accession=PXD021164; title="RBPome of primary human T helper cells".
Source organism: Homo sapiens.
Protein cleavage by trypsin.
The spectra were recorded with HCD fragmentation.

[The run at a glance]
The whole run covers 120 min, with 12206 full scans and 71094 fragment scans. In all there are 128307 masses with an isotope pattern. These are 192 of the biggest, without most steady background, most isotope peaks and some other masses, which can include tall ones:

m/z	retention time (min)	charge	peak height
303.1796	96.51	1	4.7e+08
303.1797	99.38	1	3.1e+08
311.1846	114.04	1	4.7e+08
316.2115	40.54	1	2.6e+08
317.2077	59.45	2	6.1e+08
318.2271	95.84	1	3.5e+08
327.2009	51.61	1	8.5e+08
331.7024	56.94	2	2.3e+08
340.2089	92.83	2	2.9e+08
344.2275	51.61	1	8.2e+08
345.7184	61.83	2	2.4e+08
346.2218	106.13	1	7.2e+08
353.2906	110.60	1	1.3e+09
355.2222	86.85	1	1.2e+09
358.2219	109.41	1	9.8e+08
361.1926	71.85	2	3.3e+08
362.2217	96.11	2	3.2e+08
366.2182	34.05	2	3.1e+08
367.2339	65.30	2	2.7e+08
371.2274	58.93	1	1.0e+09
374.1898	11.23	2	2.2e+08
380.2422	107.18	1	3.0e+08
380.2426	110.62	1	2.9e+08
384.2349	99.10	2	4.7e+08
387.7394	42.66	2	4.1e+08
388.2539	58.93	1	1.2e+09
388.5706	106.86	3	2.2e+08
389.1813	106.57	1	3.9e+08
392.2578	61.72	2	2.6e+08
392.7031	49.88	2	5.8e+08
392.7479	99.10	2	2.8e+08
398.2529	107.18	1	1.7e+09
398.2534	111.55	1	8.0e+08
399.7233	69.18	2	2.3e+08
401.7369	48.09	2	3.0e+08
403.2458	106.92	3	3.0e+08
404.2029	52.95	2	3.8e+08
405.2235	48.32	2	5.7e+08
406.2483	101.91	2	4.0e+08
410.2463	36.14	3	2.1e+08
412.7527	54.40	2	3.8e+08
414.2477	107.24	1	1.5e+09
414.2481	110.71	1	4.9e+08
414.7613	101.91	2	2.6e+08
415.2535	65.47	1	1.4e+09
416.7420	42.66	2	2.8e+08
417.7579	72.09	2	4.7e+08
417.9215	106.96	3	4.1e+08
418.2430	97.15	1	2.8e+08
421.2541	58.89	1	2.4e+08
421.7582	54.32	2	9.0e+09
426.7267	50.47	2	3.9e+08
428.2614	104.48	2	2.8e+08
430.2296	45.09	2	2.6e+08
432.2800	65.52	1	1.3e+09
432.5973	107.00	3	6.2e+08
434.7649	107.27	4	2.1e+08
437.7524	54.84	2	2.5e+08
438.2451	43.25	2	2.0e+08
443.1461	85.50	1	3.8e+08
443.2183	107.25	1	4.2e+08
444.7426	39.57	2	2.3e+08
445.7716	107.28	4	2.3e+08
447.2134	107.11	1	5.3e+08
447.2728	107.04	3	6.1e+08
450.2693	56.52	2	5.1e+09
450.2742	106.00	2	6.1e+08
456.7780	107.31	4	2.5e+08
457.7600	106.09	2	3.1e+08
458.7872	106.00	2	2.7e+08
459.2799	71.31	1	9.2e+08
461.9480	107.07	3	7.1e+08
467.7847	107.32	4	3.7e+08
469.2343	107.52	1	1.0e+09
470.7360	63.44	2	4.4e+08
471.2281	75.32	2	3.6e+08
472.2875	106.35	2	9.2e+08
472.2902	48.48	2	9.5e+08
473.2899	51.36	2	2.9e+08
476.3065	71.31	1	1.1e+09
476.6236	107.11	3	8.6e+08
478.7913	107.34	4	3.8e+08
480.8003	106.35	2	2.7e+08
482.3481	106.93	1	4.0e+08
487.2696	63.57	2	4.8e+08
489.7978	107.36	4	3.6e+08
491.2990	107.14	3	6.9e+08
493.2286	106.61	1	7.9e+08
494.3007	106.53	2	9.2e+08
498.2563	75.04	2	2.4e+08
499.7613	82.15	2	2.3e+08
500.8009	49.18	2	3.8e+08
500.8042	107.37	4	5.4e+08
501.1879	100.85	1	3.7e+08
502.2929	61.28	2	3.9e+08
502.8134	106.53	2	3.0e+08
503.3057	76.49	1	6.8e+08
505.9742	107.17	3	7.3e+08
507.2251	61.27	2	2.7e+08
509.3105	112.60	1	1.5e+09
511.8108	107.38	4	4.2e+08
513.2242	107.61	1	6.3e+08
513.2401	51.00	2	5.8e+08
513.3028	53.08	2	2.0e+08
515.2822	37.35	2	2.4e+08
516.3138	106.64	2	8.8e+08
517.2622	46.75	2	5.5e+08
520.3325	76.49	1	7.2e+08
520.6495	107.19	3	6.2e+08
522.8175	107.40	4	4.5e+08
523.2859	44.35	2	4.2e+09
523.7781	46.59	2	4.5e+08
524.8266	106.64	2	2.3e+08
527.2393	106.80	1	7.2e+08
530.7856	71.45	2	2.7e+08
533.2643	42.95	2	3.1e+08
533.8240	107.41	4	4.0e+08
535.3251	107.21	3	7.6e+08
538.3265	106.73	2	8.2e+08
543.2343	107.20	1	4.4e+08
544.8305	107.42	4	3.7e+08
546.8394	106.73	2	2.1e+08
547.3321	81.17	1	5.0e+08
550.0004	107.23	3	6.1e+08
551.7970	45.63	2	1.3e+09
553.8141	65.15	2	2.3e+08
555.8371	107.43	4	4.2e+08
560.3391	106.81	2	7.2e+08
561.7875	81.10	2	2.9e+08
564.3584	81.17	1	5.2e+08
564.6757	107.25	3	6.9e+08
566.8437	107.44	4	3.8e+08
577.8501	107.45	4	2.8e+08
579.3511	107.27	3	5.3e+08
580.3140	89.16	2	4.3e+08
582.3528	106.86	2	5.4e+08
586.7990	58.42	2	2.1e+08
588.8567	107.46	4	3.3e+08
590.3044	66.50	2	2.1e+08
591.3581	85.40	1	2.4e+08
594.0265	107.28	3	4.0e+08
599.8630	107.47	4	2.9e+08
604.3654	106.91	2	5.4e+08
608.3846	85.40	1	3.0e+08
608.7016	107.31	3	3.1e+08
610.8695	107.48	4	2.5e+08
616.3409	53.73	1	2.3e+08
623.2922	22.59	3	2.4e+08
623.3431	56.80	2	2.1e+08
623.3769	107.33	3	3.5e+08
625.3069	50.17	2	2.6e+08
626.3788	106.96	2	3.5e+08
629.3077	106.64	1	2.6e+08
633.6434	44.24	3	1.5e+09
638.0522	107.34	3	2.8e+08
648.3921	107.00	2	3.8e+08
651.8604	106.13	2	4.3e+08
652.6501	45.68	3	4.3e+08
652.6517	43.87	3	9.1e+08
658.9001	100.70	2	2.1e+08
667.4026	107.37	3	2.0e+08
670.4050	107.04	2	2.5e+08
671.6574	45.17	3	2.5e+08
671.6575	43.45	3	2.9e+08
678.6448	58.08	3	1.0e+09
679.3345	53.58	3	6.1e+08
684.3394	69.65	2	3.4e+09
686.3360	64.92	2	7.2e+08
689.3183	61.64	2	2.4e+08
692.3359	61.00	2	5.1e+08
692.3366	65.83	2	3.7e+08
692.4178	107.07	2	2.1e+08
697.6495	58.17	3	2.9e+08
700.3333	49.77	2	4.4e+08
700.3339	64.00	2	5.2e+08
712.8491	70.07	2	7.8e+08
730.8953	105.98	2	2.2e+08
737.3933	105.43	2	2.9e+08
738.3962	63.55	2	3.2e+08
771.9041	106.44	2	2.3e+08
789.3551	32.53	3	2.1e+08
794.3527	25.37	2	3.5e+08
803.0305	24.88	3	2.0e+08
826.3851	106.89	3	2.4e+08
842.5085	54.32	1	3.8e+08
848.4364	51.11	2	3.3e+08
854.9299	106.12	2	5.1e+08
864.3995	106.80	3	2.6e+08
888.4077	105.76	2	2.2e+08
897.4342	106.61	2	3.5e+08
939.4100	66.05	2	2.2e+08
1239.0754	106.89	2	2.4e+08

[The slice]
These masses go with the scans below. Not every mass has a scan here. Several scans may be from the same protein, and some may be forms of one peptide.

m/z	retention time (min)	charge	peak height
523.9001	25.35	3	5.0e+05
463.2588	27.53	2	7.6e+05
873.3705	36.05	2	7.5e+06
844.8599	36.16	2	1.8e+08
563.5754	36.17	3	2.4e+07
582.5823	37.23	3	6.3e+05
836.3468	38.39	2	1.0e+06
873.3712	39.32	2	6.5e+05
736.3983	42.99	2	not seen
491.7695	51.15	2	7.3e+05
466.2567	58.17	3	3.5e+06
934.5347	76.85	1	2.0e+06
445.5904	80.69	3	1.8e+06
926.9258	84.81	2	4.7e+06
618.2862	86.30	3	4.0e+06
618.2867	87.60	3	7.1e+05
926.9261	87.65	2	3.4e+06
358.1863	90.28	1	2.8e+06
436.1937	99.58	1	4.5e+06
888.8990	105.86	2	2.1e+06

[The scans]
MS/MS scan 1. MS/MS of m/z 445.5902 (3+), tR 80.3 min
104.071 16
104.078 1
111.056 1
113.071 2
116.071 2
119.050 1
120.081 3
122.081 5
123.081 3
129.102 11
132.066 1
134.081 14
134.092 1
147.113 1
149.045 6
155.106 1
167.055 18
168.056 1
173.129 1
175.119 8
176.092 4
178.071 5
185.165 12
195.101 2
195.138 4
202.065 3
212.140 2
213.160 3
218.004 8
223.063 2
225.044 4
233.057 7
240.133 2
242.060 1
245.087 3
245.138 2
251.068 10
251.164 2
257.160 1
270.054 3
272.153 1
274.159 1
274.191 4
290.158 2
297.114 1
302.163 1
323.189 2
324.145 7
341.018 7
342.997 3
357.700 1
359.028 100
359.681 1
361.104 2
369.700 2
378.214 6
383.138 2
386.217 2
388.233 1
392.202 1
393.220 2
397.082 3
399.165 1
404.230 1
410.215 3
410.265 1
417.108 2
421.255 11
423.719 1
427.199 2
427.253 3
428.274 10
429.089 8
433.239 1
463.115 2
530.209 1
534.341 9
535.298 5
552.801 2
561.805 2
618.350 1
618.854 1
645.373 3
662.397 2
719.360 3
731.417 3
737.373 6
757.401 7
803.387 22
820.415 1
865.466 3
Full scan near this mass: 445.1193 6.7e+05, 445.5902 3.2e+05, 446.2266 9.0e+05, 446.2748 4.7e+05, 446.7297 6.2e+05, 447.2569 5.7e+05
Proposed peptide: VLGTVKW[Oxidation]FNVR, 40%
Source protein: Y-box-binding protein 1 (YBX1, P67809) (or a close relative), if the peptide is right
Annotation: imm. F (120.081) | y1 (175.119) | a2 (185.165) | b2 (213.160) | y2-NH3 (257.160) | y2 (274.191) | y3 (388.233) | y6 2+ (433.239) | y4 (535.298) | y9-H2O 2+ (552.801) | y9 2+ (561.805) | y10 2+ (618.350) | y10 2+ 13C (618.854) | y5 (737.373) | y6 (865.466)

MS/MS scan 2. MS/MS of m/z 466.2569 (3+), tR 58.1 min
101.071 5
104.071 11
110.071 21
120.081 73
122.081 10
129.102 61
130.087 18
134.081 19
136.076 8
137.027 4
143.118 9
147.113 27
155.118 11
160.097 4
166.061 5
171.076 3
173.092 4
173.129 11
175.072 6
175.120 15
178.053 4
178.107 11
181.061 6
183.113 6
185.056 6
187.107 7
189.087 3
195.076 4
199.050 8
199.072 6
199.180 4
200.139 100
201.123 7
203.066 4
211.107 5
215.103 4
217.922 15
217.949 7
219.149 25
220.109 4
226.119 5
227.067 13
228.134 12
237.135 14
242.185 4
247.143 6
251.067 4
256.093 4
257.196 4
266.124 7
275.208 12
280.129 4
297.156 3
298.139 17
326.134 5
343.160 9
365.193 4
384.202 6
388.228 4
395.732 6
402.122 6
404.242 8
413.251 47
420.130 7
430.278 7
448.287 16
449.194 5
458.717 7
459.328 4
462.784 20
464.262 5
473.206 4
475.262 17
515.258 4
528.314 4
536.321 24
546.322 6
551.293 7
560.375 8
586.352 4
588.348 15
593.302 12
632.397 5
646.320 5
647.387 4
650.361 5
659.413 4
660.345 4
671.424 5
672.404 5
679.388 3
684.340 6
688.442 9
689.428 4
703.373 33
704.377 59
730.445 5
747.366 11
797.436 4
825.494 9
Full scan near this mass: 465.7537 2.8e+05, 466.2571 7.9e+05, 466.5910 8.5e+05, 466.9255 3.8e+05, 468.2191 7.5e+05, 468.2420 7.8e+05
Proposed peptide: ED[Dehydrated]VFVHQTAIKK, 70%; E[Dehydrated]DVFVHQTAIKK, 20%
Same sequence; the site is what is uncertain.
Source protein: Y-box-binding protein 1 (YBX1, P67809) (or a close relative)
Annotation, assuming the first: imm. Q (101.071) | imm. H (110.071) | imm. F (120.081) | y1-H2O (129.102) | y1-NH3 (130.087) | y1 (147.113) | a2 (199.072) | b2 (227.067) | y2-H2O (257.196) | y2 (275.208) | a3 (298.139) | b3 (326.134) | internal VHQ (365.193) | internal FVH (384.202) | y7-H2O 2+ (404.242) | y7 2+ (413.251) | y4 (459.328) | y8 2+ (462.784) | b4 (473.206) | y9 2+ (536.321) | y5 (560.375) | y6 (688.442) | y7 (825.494)

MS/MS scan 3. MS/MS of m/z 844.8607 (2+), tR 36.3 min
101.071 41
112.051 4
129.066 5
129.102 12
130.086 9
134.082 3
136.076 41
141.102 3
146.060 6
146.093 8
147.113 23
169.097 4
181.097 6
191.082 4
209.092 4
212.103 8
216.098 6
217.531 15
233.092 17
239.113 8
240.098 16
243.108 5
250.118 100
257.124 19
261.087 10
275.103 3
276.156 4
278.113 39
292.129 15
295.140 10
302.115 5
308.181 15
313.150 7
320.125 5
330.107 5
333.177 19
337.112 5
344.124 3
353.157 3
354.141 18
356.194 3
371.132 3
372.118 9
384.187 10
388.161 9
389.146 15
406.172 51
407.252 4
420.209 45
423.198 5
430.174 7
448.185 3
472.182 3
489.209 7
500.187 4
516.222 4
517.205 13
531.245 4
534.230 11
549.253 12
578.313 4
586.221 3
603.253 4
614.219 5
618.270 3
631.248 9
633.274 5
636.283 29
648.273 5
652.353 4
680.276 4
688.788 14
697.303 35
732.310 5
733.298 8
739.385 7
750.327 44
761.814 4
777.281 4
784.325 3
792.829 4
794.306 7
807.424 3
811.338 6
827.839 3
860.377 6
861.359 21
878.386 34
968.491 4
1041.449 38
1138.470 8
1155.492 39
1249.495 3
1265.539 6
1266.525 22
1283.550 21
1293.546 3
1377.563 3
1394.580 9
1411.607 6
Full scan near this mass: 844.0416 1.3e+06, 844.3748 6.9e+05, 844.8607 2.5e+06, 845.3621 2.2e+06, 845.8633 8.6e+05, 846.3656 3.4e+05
Proposed peptide: NYQQNYQNSESGEK, 99%
Source protein: Y-box-binding protein 1 (YBX1, P67809)
Annotation: imm. Q (101.071) | y1-H2O (129.102) | y1-NH3 (130.086) | imm. Y (136.076) | y1 (147.113) | internal QN (243.108) | a2 (250.118) | internal QQ (257.124) | b2-NH3 (261.087) | y2 (276.156) | b2 (278.113) | internal YQ (292.129) | y3 (333.177) | b3-H2O (388.161) | b3-NH3 (389.146) | b3 (406.172) | y4 (420.209) | b4-H2O (516.222) | b4-NH3 (517.205) | y5-H2O (531.245) | b4 (534.230) | y5 (549.253) | y6-H2O (618.270) | b5-NH3 (631.248) | y11-H2O 2+ (633.274) | y6 (636.283) | b5 (648.273) | y12-H2O 2+ (697.303) | y7-H2O (732.310) | y7-NH3 (733.298) | y7 (750.327) | b6-NH3 (794.306) | b6 (811.338) | y8-H2O (860.377) | y8-NH3 (861.359) | y8 (878.386) | y9 (1041.449) | y10-NH3 (1138.470) | y10 (1155.492) | y11-H2O (1265.539) | y11-NH3 (1266.525) | y11 (1283.550) | y12-NH3 (1394.580) | y12 (1411.607)

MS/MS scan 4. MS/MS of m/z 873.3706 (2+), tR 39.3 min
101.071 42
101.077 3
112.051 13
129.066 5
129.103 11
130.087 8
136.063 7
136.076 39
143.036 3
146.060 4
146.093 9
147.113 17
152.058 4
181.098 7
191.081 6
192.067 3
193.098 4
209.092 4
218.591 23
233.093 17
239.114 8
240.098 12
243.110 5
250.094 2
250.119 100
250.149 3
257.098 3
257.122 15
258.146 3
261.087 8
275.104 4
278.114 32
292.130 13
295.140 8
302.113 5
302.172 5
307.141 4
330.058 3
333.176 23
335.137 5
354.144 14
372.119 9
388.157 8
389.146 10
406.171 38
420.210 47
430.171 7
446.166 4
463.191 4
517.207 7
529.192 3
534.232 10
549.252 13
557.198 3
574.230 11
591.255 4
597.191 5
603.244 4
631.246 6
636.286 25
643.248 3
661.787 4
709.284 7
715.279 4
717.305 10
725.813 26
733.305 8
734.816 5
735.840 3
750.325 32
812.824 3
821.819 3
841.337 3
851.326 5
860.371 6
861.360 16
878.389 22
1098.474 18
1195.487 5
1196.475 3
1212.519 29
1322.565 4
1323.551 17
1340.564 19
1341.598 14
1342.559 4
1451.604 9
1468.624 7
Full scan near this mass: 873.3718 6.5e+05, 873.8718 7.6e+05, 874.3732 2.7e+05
Proposed peptide: no peptide assigned

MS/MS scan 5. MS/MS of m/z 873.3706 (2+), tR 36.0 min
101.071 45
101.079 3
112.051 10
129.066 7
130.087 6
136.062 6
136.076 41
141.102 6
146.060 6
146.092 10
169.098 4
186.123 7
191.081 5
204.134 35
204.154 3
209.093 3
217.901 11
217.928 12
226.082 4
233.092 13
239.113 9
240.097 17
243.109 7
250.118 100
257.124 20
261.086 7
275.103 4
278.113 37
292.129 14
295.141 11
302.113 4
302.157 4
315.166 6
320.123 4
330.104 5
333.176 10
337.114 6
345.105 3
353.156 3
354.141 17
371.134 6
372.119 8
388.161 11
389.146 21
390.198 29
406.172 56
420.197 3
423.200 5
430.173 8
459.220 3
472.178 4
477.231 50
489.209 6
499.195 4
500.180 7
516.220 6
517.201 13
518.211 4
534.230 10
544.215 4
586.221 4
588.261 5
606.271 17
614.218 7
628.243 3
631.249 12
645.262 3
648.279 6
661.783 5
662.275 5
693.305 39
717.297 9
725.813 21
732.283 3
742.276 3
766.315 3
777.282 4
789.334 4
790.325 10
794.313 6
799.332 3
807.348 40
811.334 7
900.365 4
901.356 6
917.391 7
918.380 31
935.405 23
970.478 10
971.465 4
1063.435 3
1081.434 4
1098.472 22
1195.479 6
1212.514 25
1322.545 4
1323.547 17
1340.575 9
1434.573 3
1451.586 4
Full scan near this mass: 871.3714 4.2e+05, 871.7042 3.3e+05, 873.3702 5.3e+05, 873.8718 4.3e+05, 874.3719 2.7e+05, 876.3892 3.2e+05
Proposed peptide: NYQQNYQNSESGEK[Carbamidomethyl], 40%; NYQQNYQNSESGE[Carbamidomethyl]K, 35%
Same sequence; the site is what is uncertain.
Source protein: Y-box-binding protein 1 (YBX1, P67809), if the peptide is right
Annotation, assuming the first: imm. Q (101.071) | imm. Y (136.076) | y1-H2O (186.123) | y1 (204.134) | internal QN (243.109) | a2 (250.118) | internal QQ (257.124) | b2-NH3 (261.086) | b2 (278.113) | internal YQ (292.129) | y2-H2O (315.166) | y2 (333.176) | b3-H2O (388.161) | b3-NH3 (389.146) | y3 (390.198) | b3 (406.172) | y4-H2O (459.220) | y4 (477.231) | b4-H2O (516.220) | b4-NH3 (517.201) | b4 (534.230) | y5-H2O (588.261) | y5 (606.271) | b5-NH3 (631.249) | b5 (648.279) | y11-H2O 2+ (661.783) | y11-NH3 2+ (662.275) | y6 (693.305) | y12-H2O 2+ (725.813) | y7-H2O (789.334) | y7-NH3 (790.325) | b6-NH3 (794.313) | y7 (807.348) | b6 (811.334) | y8-H2O (917.391) | y8-NH3 (918.380) | y8 (935.405) | y9-NH3 (1081.434) | y9 (1098.472) | y10-NH3 (1195.479) | y10 (1212.514) | y11-NH3 (1323.547) | y11 (1340.575)

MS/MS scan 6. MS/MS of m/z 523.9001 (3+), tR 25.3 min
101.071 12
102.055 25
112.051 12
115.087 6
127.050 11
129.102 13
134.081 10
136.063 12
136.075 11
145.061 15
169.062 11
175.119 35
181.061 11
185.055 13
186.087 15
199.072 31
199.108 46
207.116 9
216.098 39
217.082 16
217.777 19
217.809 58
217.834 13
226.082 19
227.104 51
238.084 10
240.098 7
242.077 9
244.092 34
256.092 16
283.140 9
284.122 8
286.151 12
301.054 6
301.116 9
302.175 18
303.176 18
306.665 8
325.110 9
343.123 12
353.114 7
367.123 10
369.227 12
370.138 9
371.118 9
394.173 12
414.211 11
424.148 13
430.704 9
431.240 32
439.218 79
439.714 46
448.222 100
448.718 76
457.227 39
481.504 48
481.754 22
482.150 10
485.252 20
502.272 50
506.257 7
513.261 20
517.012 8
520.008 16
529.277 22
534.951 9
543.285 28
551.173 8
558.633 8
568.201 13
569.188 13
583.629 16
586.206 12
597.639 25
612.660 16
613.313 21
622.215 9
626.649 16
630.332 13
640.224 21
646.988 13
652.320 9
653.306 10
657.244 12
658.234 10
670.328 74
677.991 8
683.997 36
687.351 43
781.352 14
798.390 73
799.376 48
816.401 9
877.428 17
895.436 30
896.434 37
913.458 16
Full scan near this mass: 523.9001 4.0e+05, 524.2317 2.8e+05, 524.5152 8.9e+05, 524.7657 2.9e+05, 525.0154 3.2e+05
Proposed peptide: NEGSE[Dehydrated]SAPEGQAQQR, 35%; NEGS[Dehydrated]ESAPEGQAQQR, 20%; NEGSESAPE[Dehydrated]GQAQQR, 15%; NEGSES[Dehydrated]APEGQAQQR, 15%
Same sequence; the site is what is uncertain.
Source protein: Y-box-binding protein 1 (YBX1, P67809)
Annotation, assuming the first: imm. Q (101.071) | imm. E (102.055) | internal GS-H2O (127.050) | internal GS (145.061) | y1 (175.119) | internal SE[Dehydrated]-H2O (181.061) | internal GQ (186.087) | internal SE[Dehydrated] (199.072) | internal PE-CO (199.108) | a2 (216.098) | b2-H2O (226.082) | internal PE (227.104) | internal GSE[Dehydrated]-H2O (238.084) | b2 (244.092) | internal GSE[Dehydrated] (256.092) | internal PEG (284.122) | y2-NH3 (286.151) | b3 (301.116) | y2 (303.176) | internal GSE[Dehydrated]S (343.123) | b4-H2O (370.138) | b4-NH3 (371.118) | y3-NH3 (414.211) | y3 (431.240) | y8-H2O 2+ (448.222) | y8-NH3 2+ (448.718) | y8 2+ (457.227) | b5-NH3 (482.150) | y4-NH3 (485.252) | y4 (502.272) | b6-H2O (568.201) | b6-NH3 (569.188) | b6 (586.206) | y5-NH3 (613.313) | y5 (630.332) | b7-NH3 (640.224) | b7 (657.244) | y6-NH3 (670.328) | y6 (687.351) | y7-H2O (798.390) | y7-NH3 (799.376) | y7 (816.401) | y8-H2O (895.436) | y8 (913.458)

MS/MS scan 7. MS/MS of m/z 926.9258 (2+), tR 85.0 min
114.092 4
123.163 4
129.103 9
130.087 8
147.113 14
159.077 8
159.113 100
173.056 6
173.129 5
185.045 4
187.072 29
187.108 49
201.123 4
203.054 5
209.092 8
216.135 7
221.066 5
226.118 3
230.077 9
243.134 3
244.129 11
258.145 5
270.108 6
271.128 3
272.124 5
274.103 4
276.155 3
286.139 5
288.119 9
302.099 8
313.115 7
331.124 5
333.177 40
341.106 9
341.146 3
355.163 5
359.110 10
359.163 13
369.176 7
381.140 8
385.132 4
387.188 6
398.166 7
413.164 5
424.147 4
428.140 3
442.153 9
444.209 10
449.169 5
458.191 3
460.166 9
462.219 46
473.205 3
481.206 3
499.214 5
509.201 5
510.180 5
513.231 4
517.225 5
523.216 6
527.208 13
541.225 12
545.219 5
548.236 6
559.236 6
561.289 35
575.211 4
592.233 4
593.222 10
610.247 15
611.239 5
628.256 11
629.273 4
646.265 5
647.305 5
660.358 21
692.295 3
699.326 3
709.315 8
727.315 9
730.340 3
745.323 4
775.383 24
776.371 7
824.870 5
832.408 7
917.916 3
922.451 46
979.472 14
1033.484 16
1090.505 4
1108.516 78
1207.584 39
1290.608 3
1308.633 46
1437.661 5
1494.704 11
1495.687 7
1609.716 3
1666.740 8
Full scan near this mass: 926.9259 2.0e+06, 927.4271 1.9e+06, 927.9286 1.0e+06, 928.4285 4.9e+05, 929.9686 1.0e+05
Proposed peptide: SVGDGETVE[Carbamidomethyl]FDVVEGEK, 70%; SVGDGETVEFD[Carbamidomethyl]VVEGEK, 5%
Same sequence; the site is what is uncertain.
Source protein: Y-box-binding protein 1 (YBX1, P67809) (or a close relative), if the peptide is right
Annotation, assuming the first: y1-H2O (129.103) | y1-NH3 (130.087) | y1 (147.113) | internal GE-CO (159.077) | a2 (159.113) | internal GD (173.056) | internal TV-CO (173.129) | internal GE (187.072) | b2 (187.108) | internal TV (201.123) | a3 (216.135) | b3-H2O (226.118) | internal GDG (230.077) | b3 (244.129) | y2-H2O (258.145) | internal GET-H2O (270.108) | internal VGD (272.124) | y2 (276.155) | internal VE[Carbamidomethyl] (286.139) | internal GET (288.119) | internal DGE (302.099) | y3 (333.177) | b4-H2O (341.146) | internal TVE[Carbamidomethyl]-H2O (369.176) | internal TVE[Carbamidomethyl] (387.188) | b5-H2O (398.166) | y4-H2O (444.209) | internal E[Carbamidomethyl]FD (449.169) | y4 (462.219) | a6 (517.225) | b6-H2O (527.208) | b6 (545.219) | internal VE[Carbamidomethyl]FD (548.236) | y5 (561.289) | b7-H2O (628.256) | b7 (646.265) | y6 (660.358) | y7 (775.383) | y15-H2O 2+ (824.870) | parent-H2O 2+ (917.916) | y8 (922.451) | y9-H2O (1090.505) | y9 (1108.516) | y10 (1207.584) | y11 (1308.633) | y12 (1437.661) | y13 (1494.704) | y14 (1609.716) | y15 (1666.740)

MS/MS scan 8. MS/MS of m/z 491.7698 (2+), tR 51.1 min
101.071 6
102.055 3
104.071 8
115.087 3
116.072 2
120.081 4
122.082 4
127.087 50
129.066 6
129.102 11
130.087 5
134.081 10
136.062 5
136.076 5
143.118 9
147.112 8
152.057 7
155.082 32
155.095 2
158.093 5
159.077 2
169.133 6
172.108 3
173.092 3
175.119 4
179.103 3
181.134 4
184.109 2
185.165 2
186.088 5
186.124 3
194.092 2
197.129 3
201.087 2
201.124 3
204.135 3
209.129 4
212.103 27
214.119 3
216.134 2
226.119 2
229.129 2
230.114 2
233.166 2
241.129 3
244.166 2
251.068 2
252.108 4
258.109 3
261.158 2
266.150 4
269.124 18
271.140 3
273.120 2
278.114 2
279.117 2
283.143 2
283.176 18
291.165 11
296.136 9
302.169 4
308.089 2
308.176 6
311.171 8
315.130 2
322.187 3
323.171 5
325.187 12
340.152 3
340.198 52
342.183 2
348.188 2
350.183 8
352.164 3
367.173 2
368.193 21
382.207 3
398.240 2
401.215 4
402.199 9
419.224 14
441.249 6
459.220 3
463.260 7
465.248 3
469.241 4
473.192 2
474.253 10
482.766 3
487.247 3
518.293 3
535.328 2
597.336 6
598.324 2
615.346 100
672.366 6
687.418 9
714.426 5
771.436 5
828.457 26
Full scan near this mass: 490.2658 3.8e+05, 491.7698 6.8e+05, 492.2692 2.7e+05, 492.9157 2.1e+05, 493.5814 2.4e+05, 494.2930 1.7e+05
Proposed peptide: GPGGVPVQGSK, 99%
Source protein: Y-box-binding protein 1 (YBX1, P67809)
Annotation: imm. Q (101.071) | a2 (127.087) | y1-H2O (129.102) | y1-NH3 (130.087) | y1 (147.112) | b2 (155.082) | internal QG-CO (158.093) | internal VP-CO (169.133) | a3 (184.109) | internal QG (186.088) | b3-H2O (194.092) | internal VP (197.129) | b3 (212.103) | internal GGV (214.119) | y2-H2O (216.134) | a4 (241.129) | b4 (269.124) | internal QGS (273.120) | y3 (291.165) | y6 2+ (308.176) | internal PGGV (311.171) | internal PVQ (325.187) | a5 (340.198) | b5-H2O (350.183) | b5 (368.193) | internal PVQG (382.207) | y4-H2O (401.215) | y4-NH3 (402.199) | y4 (419.224) | y10 2+ (463.260) | b6 (465.248) | internal PVQGS (469.241) | parent-H2O 2+ (482.766) | y5 (518.293) | y6-H2O (597.336) | y6-NH3 (598.324) | y6 (615.346) | y8 (771.436) | y9 (828.457)

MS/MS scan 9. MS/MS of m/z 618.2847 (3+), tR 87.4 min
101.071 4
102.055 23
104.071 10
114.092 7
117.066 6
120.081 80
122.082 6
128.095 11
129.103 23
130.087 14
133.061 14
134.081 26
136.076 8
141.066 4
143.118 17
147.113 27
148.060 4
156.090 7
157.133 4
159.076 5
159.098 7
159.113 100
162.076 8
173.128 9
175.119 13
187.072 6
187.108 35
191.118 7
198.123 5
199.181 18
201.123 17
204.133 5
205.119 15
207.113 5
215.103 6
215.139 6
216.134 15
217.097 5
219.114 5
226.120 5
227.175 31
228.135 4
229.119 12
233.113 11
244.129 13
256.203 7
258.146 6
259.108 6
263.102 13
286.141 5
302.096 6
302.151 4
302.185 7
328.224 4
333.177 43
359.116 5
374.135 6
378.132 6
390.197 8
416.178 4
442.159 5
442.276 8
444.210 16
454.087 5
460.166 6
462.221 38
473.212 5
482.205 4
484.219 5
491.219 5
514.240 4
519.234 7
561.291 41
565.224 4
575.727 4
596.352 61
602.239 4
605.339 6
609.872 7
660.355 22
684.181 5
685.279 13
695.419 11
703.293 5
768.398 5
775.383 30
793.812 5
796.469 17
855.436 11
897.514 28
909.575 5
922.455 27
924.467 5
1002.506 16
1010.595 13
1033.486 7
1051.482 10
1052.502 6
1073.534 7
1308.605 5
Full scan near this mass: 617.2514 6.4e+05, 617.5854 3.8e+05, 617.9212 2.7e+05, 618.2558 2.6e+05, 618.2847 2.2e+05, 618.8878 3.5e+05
Proposed peptide: SVGDGE[Carbamidomethyl]TVEFDVVEGEK, 30%; SVGD[Carbamidomethyl]GETVEFDVVEGEK, 25%; [Carbamidomethyl]-SVGDGETVEFDVVEGEK, 20%
Same sequence; the site is what is uncertain.
Source protein: Y-box-binding protein 1 (YBX1, P67809) (or a close relative), if the peptide is right
Annotation, assuming the first: imm. E (102.055) | imm. F (120.081) | y1-H2O (129.103) | y1-NH3 (130.087) | y1 (147.113) | internal EG-CO (159.076) | a2 (159.113) | internal TV-CO (173.128) | internal EG (187.072) | b2 (187.108) | internal TV (201.123) | internal DV (215.103) | a3 (216.134) | b3-H2O (226.120) | internal VE (229.119) | b3 (244.129) | y2-H2O (258.146) | internal FD (263.102) | internal VEG (286.141) | y3 (333.177) | b5 (416.178) | y4-H2O (444.210) | internal DGE[Carbamidomethyl]T (460.166) | y4 (462.221) | y5 (561.291) | b6 (602.239) | y6 (660.355) | b7-H2O (685.279) | b7 (703.293) | y7 (775.383) | y8 (922.455) | y9-H2O (1033.486) | y9 (1051.482)

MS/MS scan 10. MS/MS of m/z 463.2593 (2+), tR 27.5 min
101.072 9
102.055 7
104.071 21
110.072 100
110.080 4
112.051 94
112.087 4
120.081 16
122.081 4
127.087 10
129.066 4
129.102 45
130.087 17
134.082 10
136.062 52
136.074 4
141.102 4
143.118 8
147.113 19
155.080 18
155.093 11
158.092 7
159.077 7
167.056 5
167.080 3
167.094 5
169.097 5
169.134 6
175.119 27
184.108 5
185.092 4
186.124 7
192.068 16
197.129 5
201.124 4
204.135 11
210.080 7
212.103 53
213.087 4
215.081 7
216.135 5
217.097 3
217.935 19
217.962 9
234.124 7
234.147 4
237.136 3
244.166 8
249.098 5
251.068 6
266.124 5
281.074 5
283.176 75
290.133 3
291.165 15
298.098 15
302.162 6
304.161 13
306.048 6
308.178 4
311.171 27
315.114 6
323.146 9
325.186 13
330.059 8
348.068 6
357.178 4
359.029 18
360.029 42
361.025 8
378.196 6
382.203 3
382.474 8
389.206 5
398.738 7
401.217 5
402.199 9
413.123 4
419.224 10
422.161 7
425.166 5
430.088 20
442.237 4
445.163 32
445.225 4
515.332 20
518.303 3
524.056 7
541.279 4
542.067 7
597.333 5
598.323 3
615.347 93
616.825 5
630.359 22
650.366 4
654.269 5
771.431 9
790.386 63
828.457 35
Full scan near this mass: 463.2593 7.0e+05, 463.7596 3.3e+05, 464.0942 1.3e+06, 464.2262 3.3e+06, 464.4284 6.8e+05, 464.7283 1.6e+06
Relative to scan 8, this peptide measures about 57.02 Da lighter. Shared peaks include that scan's y1, y3, y4, y5, y6, y6 2+, y8 and y9. Shifted by that mass: scan 8's b3 to 155.080 (b2 here), b4 to 212.103 (b3 here), b5 to 311.171 (b4 here).
Proposed peptide: PGGVPVQGSK, 99%
Source protein: Y-box-binding protein 1 (YBX1, P67809)
Annotation: imm. Q (101.072) | a2 (127.087) | y1-H2O (129.102) | y1-NH3 (130.087) | y1 (147.113) | b2 (155.080) | a3 (184.108) | b3 (212.103) | y2-H2O (216.135) | y2 (234.147) | a4 (283.176) | y3 (291.165) | y6 2+ (308.178) | b4 (311.171) | internal PVQ (325.186) | y4-H2O (401.217) | y4-NH3 (402.199) | y4 (419.224) | y5 (518.303) | y6-H2O (597.333) | y6-NH3 (598.323) | y6 (615.347) | y8 (771.431) | y9 (828.457)

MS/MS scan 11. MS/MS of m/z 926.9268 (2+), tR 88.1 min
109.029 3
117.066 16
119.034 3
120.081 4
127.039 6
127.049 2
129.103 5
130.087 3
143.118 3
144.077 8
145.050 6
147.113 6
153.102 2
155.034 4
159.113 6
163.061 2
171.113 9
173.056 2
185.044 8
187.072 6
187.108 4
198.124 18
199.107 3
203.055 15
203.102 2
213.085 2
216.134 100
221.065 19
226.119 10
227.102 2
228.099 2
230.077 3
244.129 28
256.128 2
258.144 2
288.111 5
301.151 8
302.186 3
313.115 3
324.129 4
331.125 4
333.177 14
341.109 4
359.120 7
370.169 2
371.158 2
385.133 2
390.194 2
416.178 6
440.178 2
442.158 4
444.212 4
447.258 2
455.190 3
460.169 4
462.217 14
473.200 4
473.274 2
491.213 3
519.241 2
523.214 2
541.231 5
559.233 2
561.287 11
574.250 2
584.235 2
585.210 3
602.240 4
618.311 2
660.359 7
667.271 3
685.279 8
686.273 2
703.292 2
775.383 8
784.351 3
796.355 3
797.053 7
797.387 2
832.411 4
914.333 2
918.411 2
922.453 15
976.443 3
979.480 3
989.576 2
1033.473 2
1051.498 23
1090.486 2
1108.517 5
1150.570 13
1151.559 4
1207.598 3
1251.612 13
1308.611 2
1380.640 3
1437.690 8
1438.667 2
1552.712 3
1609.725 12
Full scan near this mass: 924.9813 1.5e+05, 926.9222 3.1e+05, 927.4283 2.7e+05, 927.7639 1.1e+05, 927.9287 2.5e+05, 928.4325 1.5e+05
Proposed peptide: [Carbamidomethyl]-SVGDGETVEFDVVEGEK, 60%
Source protein: Y-box-binding protein 1 (YBX1, P67809) (or a close relative), if the peptide is right
Annotation: a1 (117.066) | imm. F (120.081) | y1-H2O (129.103) | y1-NH3 (130.087) | y1 (147.113) | internal GD (173.056) | internal GE (187.072) | a2 (216.134) | b2-H2O (226.119) | internal GDG (230.077) | b2 (244.129) | y2-H2O (258.144) | b3 (301.151) | y3 (333.177) | internal GDGE (359.120) | b4 (416.178) | y4-H2O (444.212) | b5-H2O (455.190) | y4 (462.217) | b5 (473.200) | internal VEFD (491.213) | y5 (561.287) | a6 (574.250) | b6-H2O (584.235) | b6 (602.240) | y6 (660.359) | b7-H2O (685.279) | b7 (703.292) | y7 (775.383) | b8-H2O (784.351) | y15-H2O 2+ (796.355) | parent-NH3 2+ (918.411) | y8 (922.453) | y9-H2O (1033.473) | y9 (1051.498) | y10 (1150.570) | y11 (1251.612) | y12 (1380.640) | y13 (1437.690) | y14 (1552.712) | y15 (1609.725)

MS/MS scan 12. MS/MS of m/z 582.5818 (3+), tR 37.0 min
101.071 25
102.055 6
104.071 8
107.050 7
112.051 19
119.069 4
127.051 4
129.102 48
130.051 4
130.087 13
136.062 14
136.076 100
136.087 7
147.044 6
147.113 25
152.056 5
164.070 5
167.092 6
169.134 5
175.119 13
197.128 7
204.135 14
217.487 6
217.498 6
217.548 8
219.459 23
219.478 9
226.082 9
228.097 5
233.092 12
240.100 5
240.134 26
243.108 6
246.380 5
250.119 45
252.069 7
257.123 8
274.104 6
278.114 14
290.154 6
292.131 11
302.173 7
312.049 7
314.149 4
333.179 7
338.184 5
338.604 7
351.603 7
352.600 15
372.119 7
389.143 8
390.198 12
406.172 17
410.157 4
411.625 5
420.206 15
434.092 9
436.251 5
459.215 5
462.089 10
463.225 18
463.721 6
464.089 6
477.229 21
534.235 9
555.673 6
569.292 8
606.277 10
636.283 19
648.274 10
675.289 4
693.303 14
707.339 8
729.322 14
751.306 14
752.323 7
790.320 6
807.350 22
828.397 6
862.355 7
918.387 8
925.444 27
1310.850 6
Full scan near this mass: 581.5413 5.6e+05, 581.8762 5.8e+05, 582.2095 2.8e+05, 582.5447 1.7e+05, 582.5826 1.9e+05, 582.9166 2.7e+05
Against scan 3, this peptide measures about 57.02 Da heavier. Recurring here: that scan's b2, b3, b4, b5 and y1. Moved by the same mass: scan 3's y2 to 333.179, y3 to 390.198, y4 to 477.229, y5 to 606.277, y6 to 693.303.
Proposed peptide: NYQQNYQNSESGE[Carbamidomethyl]K, 70%
Source protein: Y-box-binding protein 1 (YBX1, P67809), if the peptide is right
Annotation: imm. Q (101.071) | imm. E (102.055) | y1-H2O (129.102) | y1-NH3 (130.087) | imm. Y (136.076) | y1 (147.113) | y2 2+ (167.092) | a2 (250.119) | internal ESG (274.104) | b2 (278.114) | y2 (333.179) | b3-NH3 (389.143) | y3 (390.198) | b3 (406.172) | y4-H2O (459.215) | y4 (477.229) | b4 (534.235) | y5 (606.277) | b5 (648.274) | y6-H2O (675.289) | y6 (693.303) | y7-NH3 (790.320) | y7 (807.350) | y8-NH3 (918.387)

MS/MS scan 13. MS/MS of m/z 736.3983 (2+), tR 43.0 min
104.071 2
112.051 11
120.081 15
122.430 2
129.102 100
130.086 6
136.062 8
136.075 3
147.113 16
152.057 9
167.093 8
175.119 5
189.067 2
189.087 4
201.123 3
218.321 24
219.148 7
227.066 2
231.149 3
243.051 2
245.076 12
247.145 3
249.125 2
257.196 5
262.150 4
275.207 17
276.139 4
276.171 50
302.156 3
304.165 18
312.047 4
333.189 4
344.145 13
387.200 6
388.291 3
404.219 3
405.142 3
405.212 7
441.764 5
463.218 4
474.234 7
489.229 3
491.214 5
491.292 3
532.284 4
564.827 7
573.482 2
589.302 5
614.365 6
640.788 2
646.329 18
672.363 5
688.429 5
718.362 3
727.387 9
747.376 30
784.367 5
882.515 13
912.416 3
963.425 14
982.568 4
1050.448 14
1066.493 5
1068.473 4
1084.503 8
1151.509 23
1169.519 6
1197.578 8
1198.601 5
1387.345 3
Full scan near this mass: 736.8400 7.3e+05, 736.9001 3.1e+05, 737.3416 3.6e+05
Proposed peptide: EDVFVH[Carbamidomethyl]QTAIKK, 90%
Source protein: Y-box-binding protein 1 (YBX1, P67809) (or a close relative)
Annotation: imm. F (120.081) | y1-H2O (129.102) | y1-NH3 (130.086) | y1 (147.113) | b2-H2O (227.066) | b2 (245.076) | y2-H2O (257.196) | y2 (275.207) | b3 (344.145) | y3 (388.291) | y7 2+ (441.764) | a4 (463.218) | b4 (491.214) | y8 2+ (491.292) | y9 2+ (564.827) | y10 2+ (614.365) | y6 (688.429) | parent-H2O 2+ (727.387) | b6 (784.367) | y7 (882.515) | b7 (912.416) | b9-H2O (1066.493) | b9 (1084.503) | b10 (1197.578)

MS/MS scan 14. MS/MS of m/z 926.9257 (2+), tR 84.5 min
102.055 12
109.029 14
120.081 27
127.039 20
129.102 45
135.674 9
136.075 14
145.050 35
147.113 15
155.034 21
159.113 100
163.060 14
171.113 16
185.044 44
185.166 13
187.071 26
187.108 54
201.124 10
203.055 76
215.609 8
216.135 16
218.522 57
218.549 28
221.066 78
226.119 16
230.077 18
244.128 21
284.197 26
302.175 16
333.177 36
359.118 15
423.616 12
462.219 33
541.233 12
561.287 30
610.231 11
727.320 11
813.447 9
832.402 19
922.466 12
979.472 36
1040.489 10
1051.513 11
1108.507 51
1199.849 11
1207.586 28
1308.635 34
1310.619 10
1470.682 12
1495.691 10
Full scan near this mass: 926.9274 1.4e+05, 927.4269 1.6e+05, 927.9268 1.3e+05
Proposed peptide: SVGDGETVEFD[Carbamidomethyl]VVEGEK, 75%
Source protein: Y-box-binding protein 1 (YBX1, P67809) (or a close relative), if the peptide is right
Annotation: imm. E (102.055) | imm. F (120.081) | y1-H2O (129.102) | y1 (147.113) | a2 (159.113) | internal GE (187.071) | b2 (187.108) | internal TV (201.124) | a3 (216.135) | b3-H2O (226.119) | internal GDG (230.077) | b3 (244.128) | y3 (333.177) | internal GDGE (359.118) | y4 (462.219) | y5 (561.287) | b8-H2O (727.320) | y7 (832.402) | y8 (979.472) | y9 (1108.507) | y10 (1207.586) | y11 (1308.635)

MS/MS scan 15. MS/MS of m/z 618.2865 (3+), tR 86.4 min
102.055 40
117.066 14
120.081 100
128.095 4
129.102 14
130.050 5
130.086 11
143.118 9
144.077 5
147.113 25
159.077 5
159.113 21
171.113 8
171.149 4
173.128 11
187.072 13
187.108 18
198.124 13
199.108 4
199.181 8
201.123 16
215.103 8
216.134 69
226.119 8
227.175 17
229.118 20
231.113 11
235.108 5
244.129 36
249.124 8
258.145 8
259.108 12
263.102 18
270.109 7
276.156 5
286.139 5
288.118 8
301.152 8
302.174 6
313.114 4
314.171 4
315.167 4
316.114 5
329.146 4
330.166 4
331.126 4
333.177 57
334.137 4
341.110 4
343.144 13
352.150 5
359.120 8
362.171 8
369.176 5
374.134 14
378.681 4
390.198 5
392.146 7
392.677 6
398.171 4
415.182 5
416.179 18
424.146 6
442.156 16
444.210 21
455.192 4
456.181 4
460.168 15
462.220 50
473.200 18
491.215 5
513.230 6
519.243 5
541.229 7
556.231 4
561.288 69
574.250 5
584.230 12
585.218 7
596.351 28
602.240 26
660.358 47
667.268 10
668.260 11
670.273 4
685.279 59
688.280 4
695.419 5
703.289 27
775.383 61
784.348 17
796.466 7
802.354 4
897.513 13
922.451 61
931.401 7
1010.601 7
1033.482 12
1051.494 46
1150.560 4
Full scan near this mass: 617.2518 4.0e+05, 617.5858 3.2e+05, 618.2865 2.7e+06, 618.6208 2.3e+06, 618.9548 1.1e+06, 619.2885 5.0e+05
Proposed peptide: [Carbamidomethyl]-SVGDGETVEFDVVEGEK, 45%; SVGD[Carbamidomethyl]GETVEFDVVEGEK, 20%
Same sequence; the site is what is uncertain.
Source protein: Y-box-binding protein 1 (YBX1, P67809) (or a close relative), if the peptide is right
Annotation, assuming the first: imm. E (102.055) | a1 (117.066) | imm. F (120.081) | y1-H2O (129.102) | y1-NH3 (130.086) | y1 (147.113) | internal GE-CO (159.077) | internal TV-CO (173.128) | internal GE (187.072) | internal DV-CO (187.108) | internal TV (201.123) | internal DV (215.103) | a2 (216.134) | b2-H2O (226.119) | internal VE (229.118) | internal FD-CO (235.108) | b2 (244.129) | y2-H2O (258.145) | internal FD (263.102) | internal GET-H2O (270.109) | y2 (276.156) | internal VEG (286.139) | internal GET (288.118) | b3 (301.152) | internal DVV (314.171) | y3-H2O (315.167) | internal EGE (316.114) | internal VGDG (329.146) | internal ETV (330.166) | y3 (333.177) | internal GDGE (359.120) | internal FDV (362.171) | internal EFD-H2O (374.134) | internal EFD (392.146) | b4-H2O (398.171) | internal VEGE (415.182) | b4 (416.179) | y4-H2O (444.210) | b5-H2O (455.192) | y4 (462.220) | b5 (473.200) | internal VEFD (491.215) | y5 (561.288) | a6 (574.250) | b6-H2O (584.230) | b6 (602.240) | y6 (660.358) | b7-H2O (685.279) | b7 (703.289) | y7 (775.383) | b8-H2O (784.348) | b8 (802.354) | y8 (922.451) | b9 (931.401) | y9-H2O (1033.482) | y9 (1051.494) | y10 (1150.560)

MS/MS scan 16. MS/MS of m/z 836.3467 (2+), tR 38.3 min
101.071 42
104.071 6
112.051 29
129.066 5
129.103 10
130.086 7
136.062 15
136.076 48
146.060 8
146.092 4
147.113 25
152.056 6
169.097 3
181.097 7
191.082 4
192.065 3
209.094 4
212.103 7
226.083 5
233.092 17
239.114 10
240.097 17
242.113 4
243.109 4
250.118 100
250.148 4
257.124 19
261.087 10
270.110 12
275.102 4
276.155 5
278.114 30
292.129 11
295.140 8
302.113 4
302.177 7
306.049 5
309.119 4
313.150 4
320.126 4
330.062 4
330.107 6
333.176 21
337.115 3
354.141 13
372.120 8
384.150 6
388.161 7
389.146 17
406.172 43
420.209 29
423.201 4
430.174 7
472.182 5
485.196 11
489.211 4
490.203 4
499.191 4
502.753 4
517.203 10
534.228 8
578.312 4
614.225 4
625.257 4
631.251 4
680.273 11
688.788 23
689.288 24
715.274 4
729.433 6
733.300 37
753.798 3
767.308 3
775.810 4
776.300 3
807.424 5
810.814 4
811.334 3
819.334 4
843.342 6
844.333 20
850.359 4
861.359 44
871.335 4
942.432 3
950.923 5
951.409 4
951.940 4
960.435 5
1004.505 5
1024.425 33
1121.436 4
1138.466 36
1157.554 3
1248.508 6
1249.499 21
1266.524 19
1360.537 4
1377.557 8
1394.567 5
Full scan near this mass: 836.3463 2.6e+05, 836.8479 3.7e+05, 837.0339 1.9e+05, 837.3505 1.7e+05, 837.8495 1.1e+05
Compared with scan 3, the neutral mass is about 17.03 Da lighter. The peaks in common include scan 3's b2, b3, b4, b6, y1, y2, y3 and y4. Shifted by that mass: that scan's y7 to 733.300, y8 to 861.359, y9 to 1024.425, y10 to 1138.466, y11 to 1266.524.
Proposed peptide: NYQQNYQN[Ammonia-loss]SESGEK, 70%
Source protein: Y-box-binding protein 1 (YBX1, P67809), if the peptide is right
Annotation: imm. Q (101.071) | y1-H2O (129.103) | y1-NH3 (130.086) | imm. Y (136.076) | y1 (147.113) | internal QN[Ammonia-loss] (226.083) | internal QN (243.109) | a2 (250.118) | internal QQ (257.124) | b2-NH3 (261.087) | y2 (276.155) | b2 (278.114) | internal YQ (292.129) | y3 (333.176) | b3-H2O (388.161) | b3-NH3 (389.146) | b3 (406.172) | y4 (420.209) | b4-NH3 (517.203) | b4 (534.228) | y11-NH3 2+ (625.257) | b5-NH3 (631.251) | y12-H2O 2+ (688.788) | y12-NH3 2+ (689.288) | y7 (733.300) | b6 (811.334) | y8-H2O (843.342) | y8-NH3 (844.333) | y8 (861.359) | y9 (1024.425) | y10-NH3 (1121.436) | y10 (1138.466) | y11-H2O (1248.508) | y11-NH3 (1249.499) | y11 (1266.524) | y12-NH3 (1377.557)

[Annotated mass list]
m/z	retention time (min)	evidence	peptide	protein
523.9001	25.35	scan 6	NEGSE[Dehydrated]SAPEGQAQQR (site uncertain)	YBX1
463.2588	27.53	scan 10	PGGVPVQGSK	YBX1
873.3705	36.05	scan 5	NYQQNYQNSESGEK[Carbamidomethyl] (only a guess)	YBX1, if the peptide is right
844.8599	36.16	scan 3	NYQQNYQNSESGEK	YBX1
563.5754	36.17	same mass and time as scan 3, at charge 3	NYQQNYQNSESGEK	YBX1
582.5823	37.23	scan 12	NYQQNYQNSESGE[Carbamidomethyl]K (uncertain)	YBX1, if the peptide is right
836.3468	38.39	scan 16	NYQQNYQN[Ammonia-loss]SESGEK (uncertain)	YBX1, if the peptide is right
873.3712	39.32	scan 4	unknown	-
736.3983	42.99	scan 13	EDVFVH[Carbamidomethyl]QTAIKK	YBX1 (or a close relative)
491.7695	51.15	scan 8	GPGGVPVQGSK	YBX1
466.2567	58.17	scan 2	ED[Dehydrated]VFVHQTAIKK (site uncertain)	YBX1 (or a close relative)
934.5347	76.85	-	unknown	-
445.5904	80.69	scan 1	VLGTVKW[Oxidation]FNVR (only a guess)	YBX1 (or a close relative), if the peptide is right
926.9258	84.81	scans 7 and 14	SVGDGETVEFD[Carbamidomethyl]VVEGEK (uncertain)	YBX1 (or a close relative), if the peptide is right
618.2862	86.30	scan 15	[Carbamidomethyl]-SVGDGETVEFDVVEGEK (only a guess)	YBX1 (or a close relative), if the peptide is right
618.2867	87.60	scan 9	SVGDGE[Carbamidomethyl]TVEFDVVEGEK (only a guess)	YBX1 (or a close relative), if the peptide is right
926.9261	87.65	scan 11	[Carbamidomethyl]-SVGDGETVEFDVVEGEK (uncertain)	YBX1 (or a close relative), if the peptide is right
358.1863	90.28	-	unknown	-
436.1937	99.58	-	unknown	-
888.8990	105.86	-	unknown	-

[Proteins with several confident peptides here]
- Scans 2, 3, 6, 8, 10 and 13: 5 peptides of Y-box-binding protein 1 (YBX1, P67809). These scans cover residues 82-93, 127-137 and 157-185 of its 324 residues. 1 of the peptides could also come from a close relative. Scans 1, 5, 7, 9, 11, 12, 14, 15 and 16 may belong here too.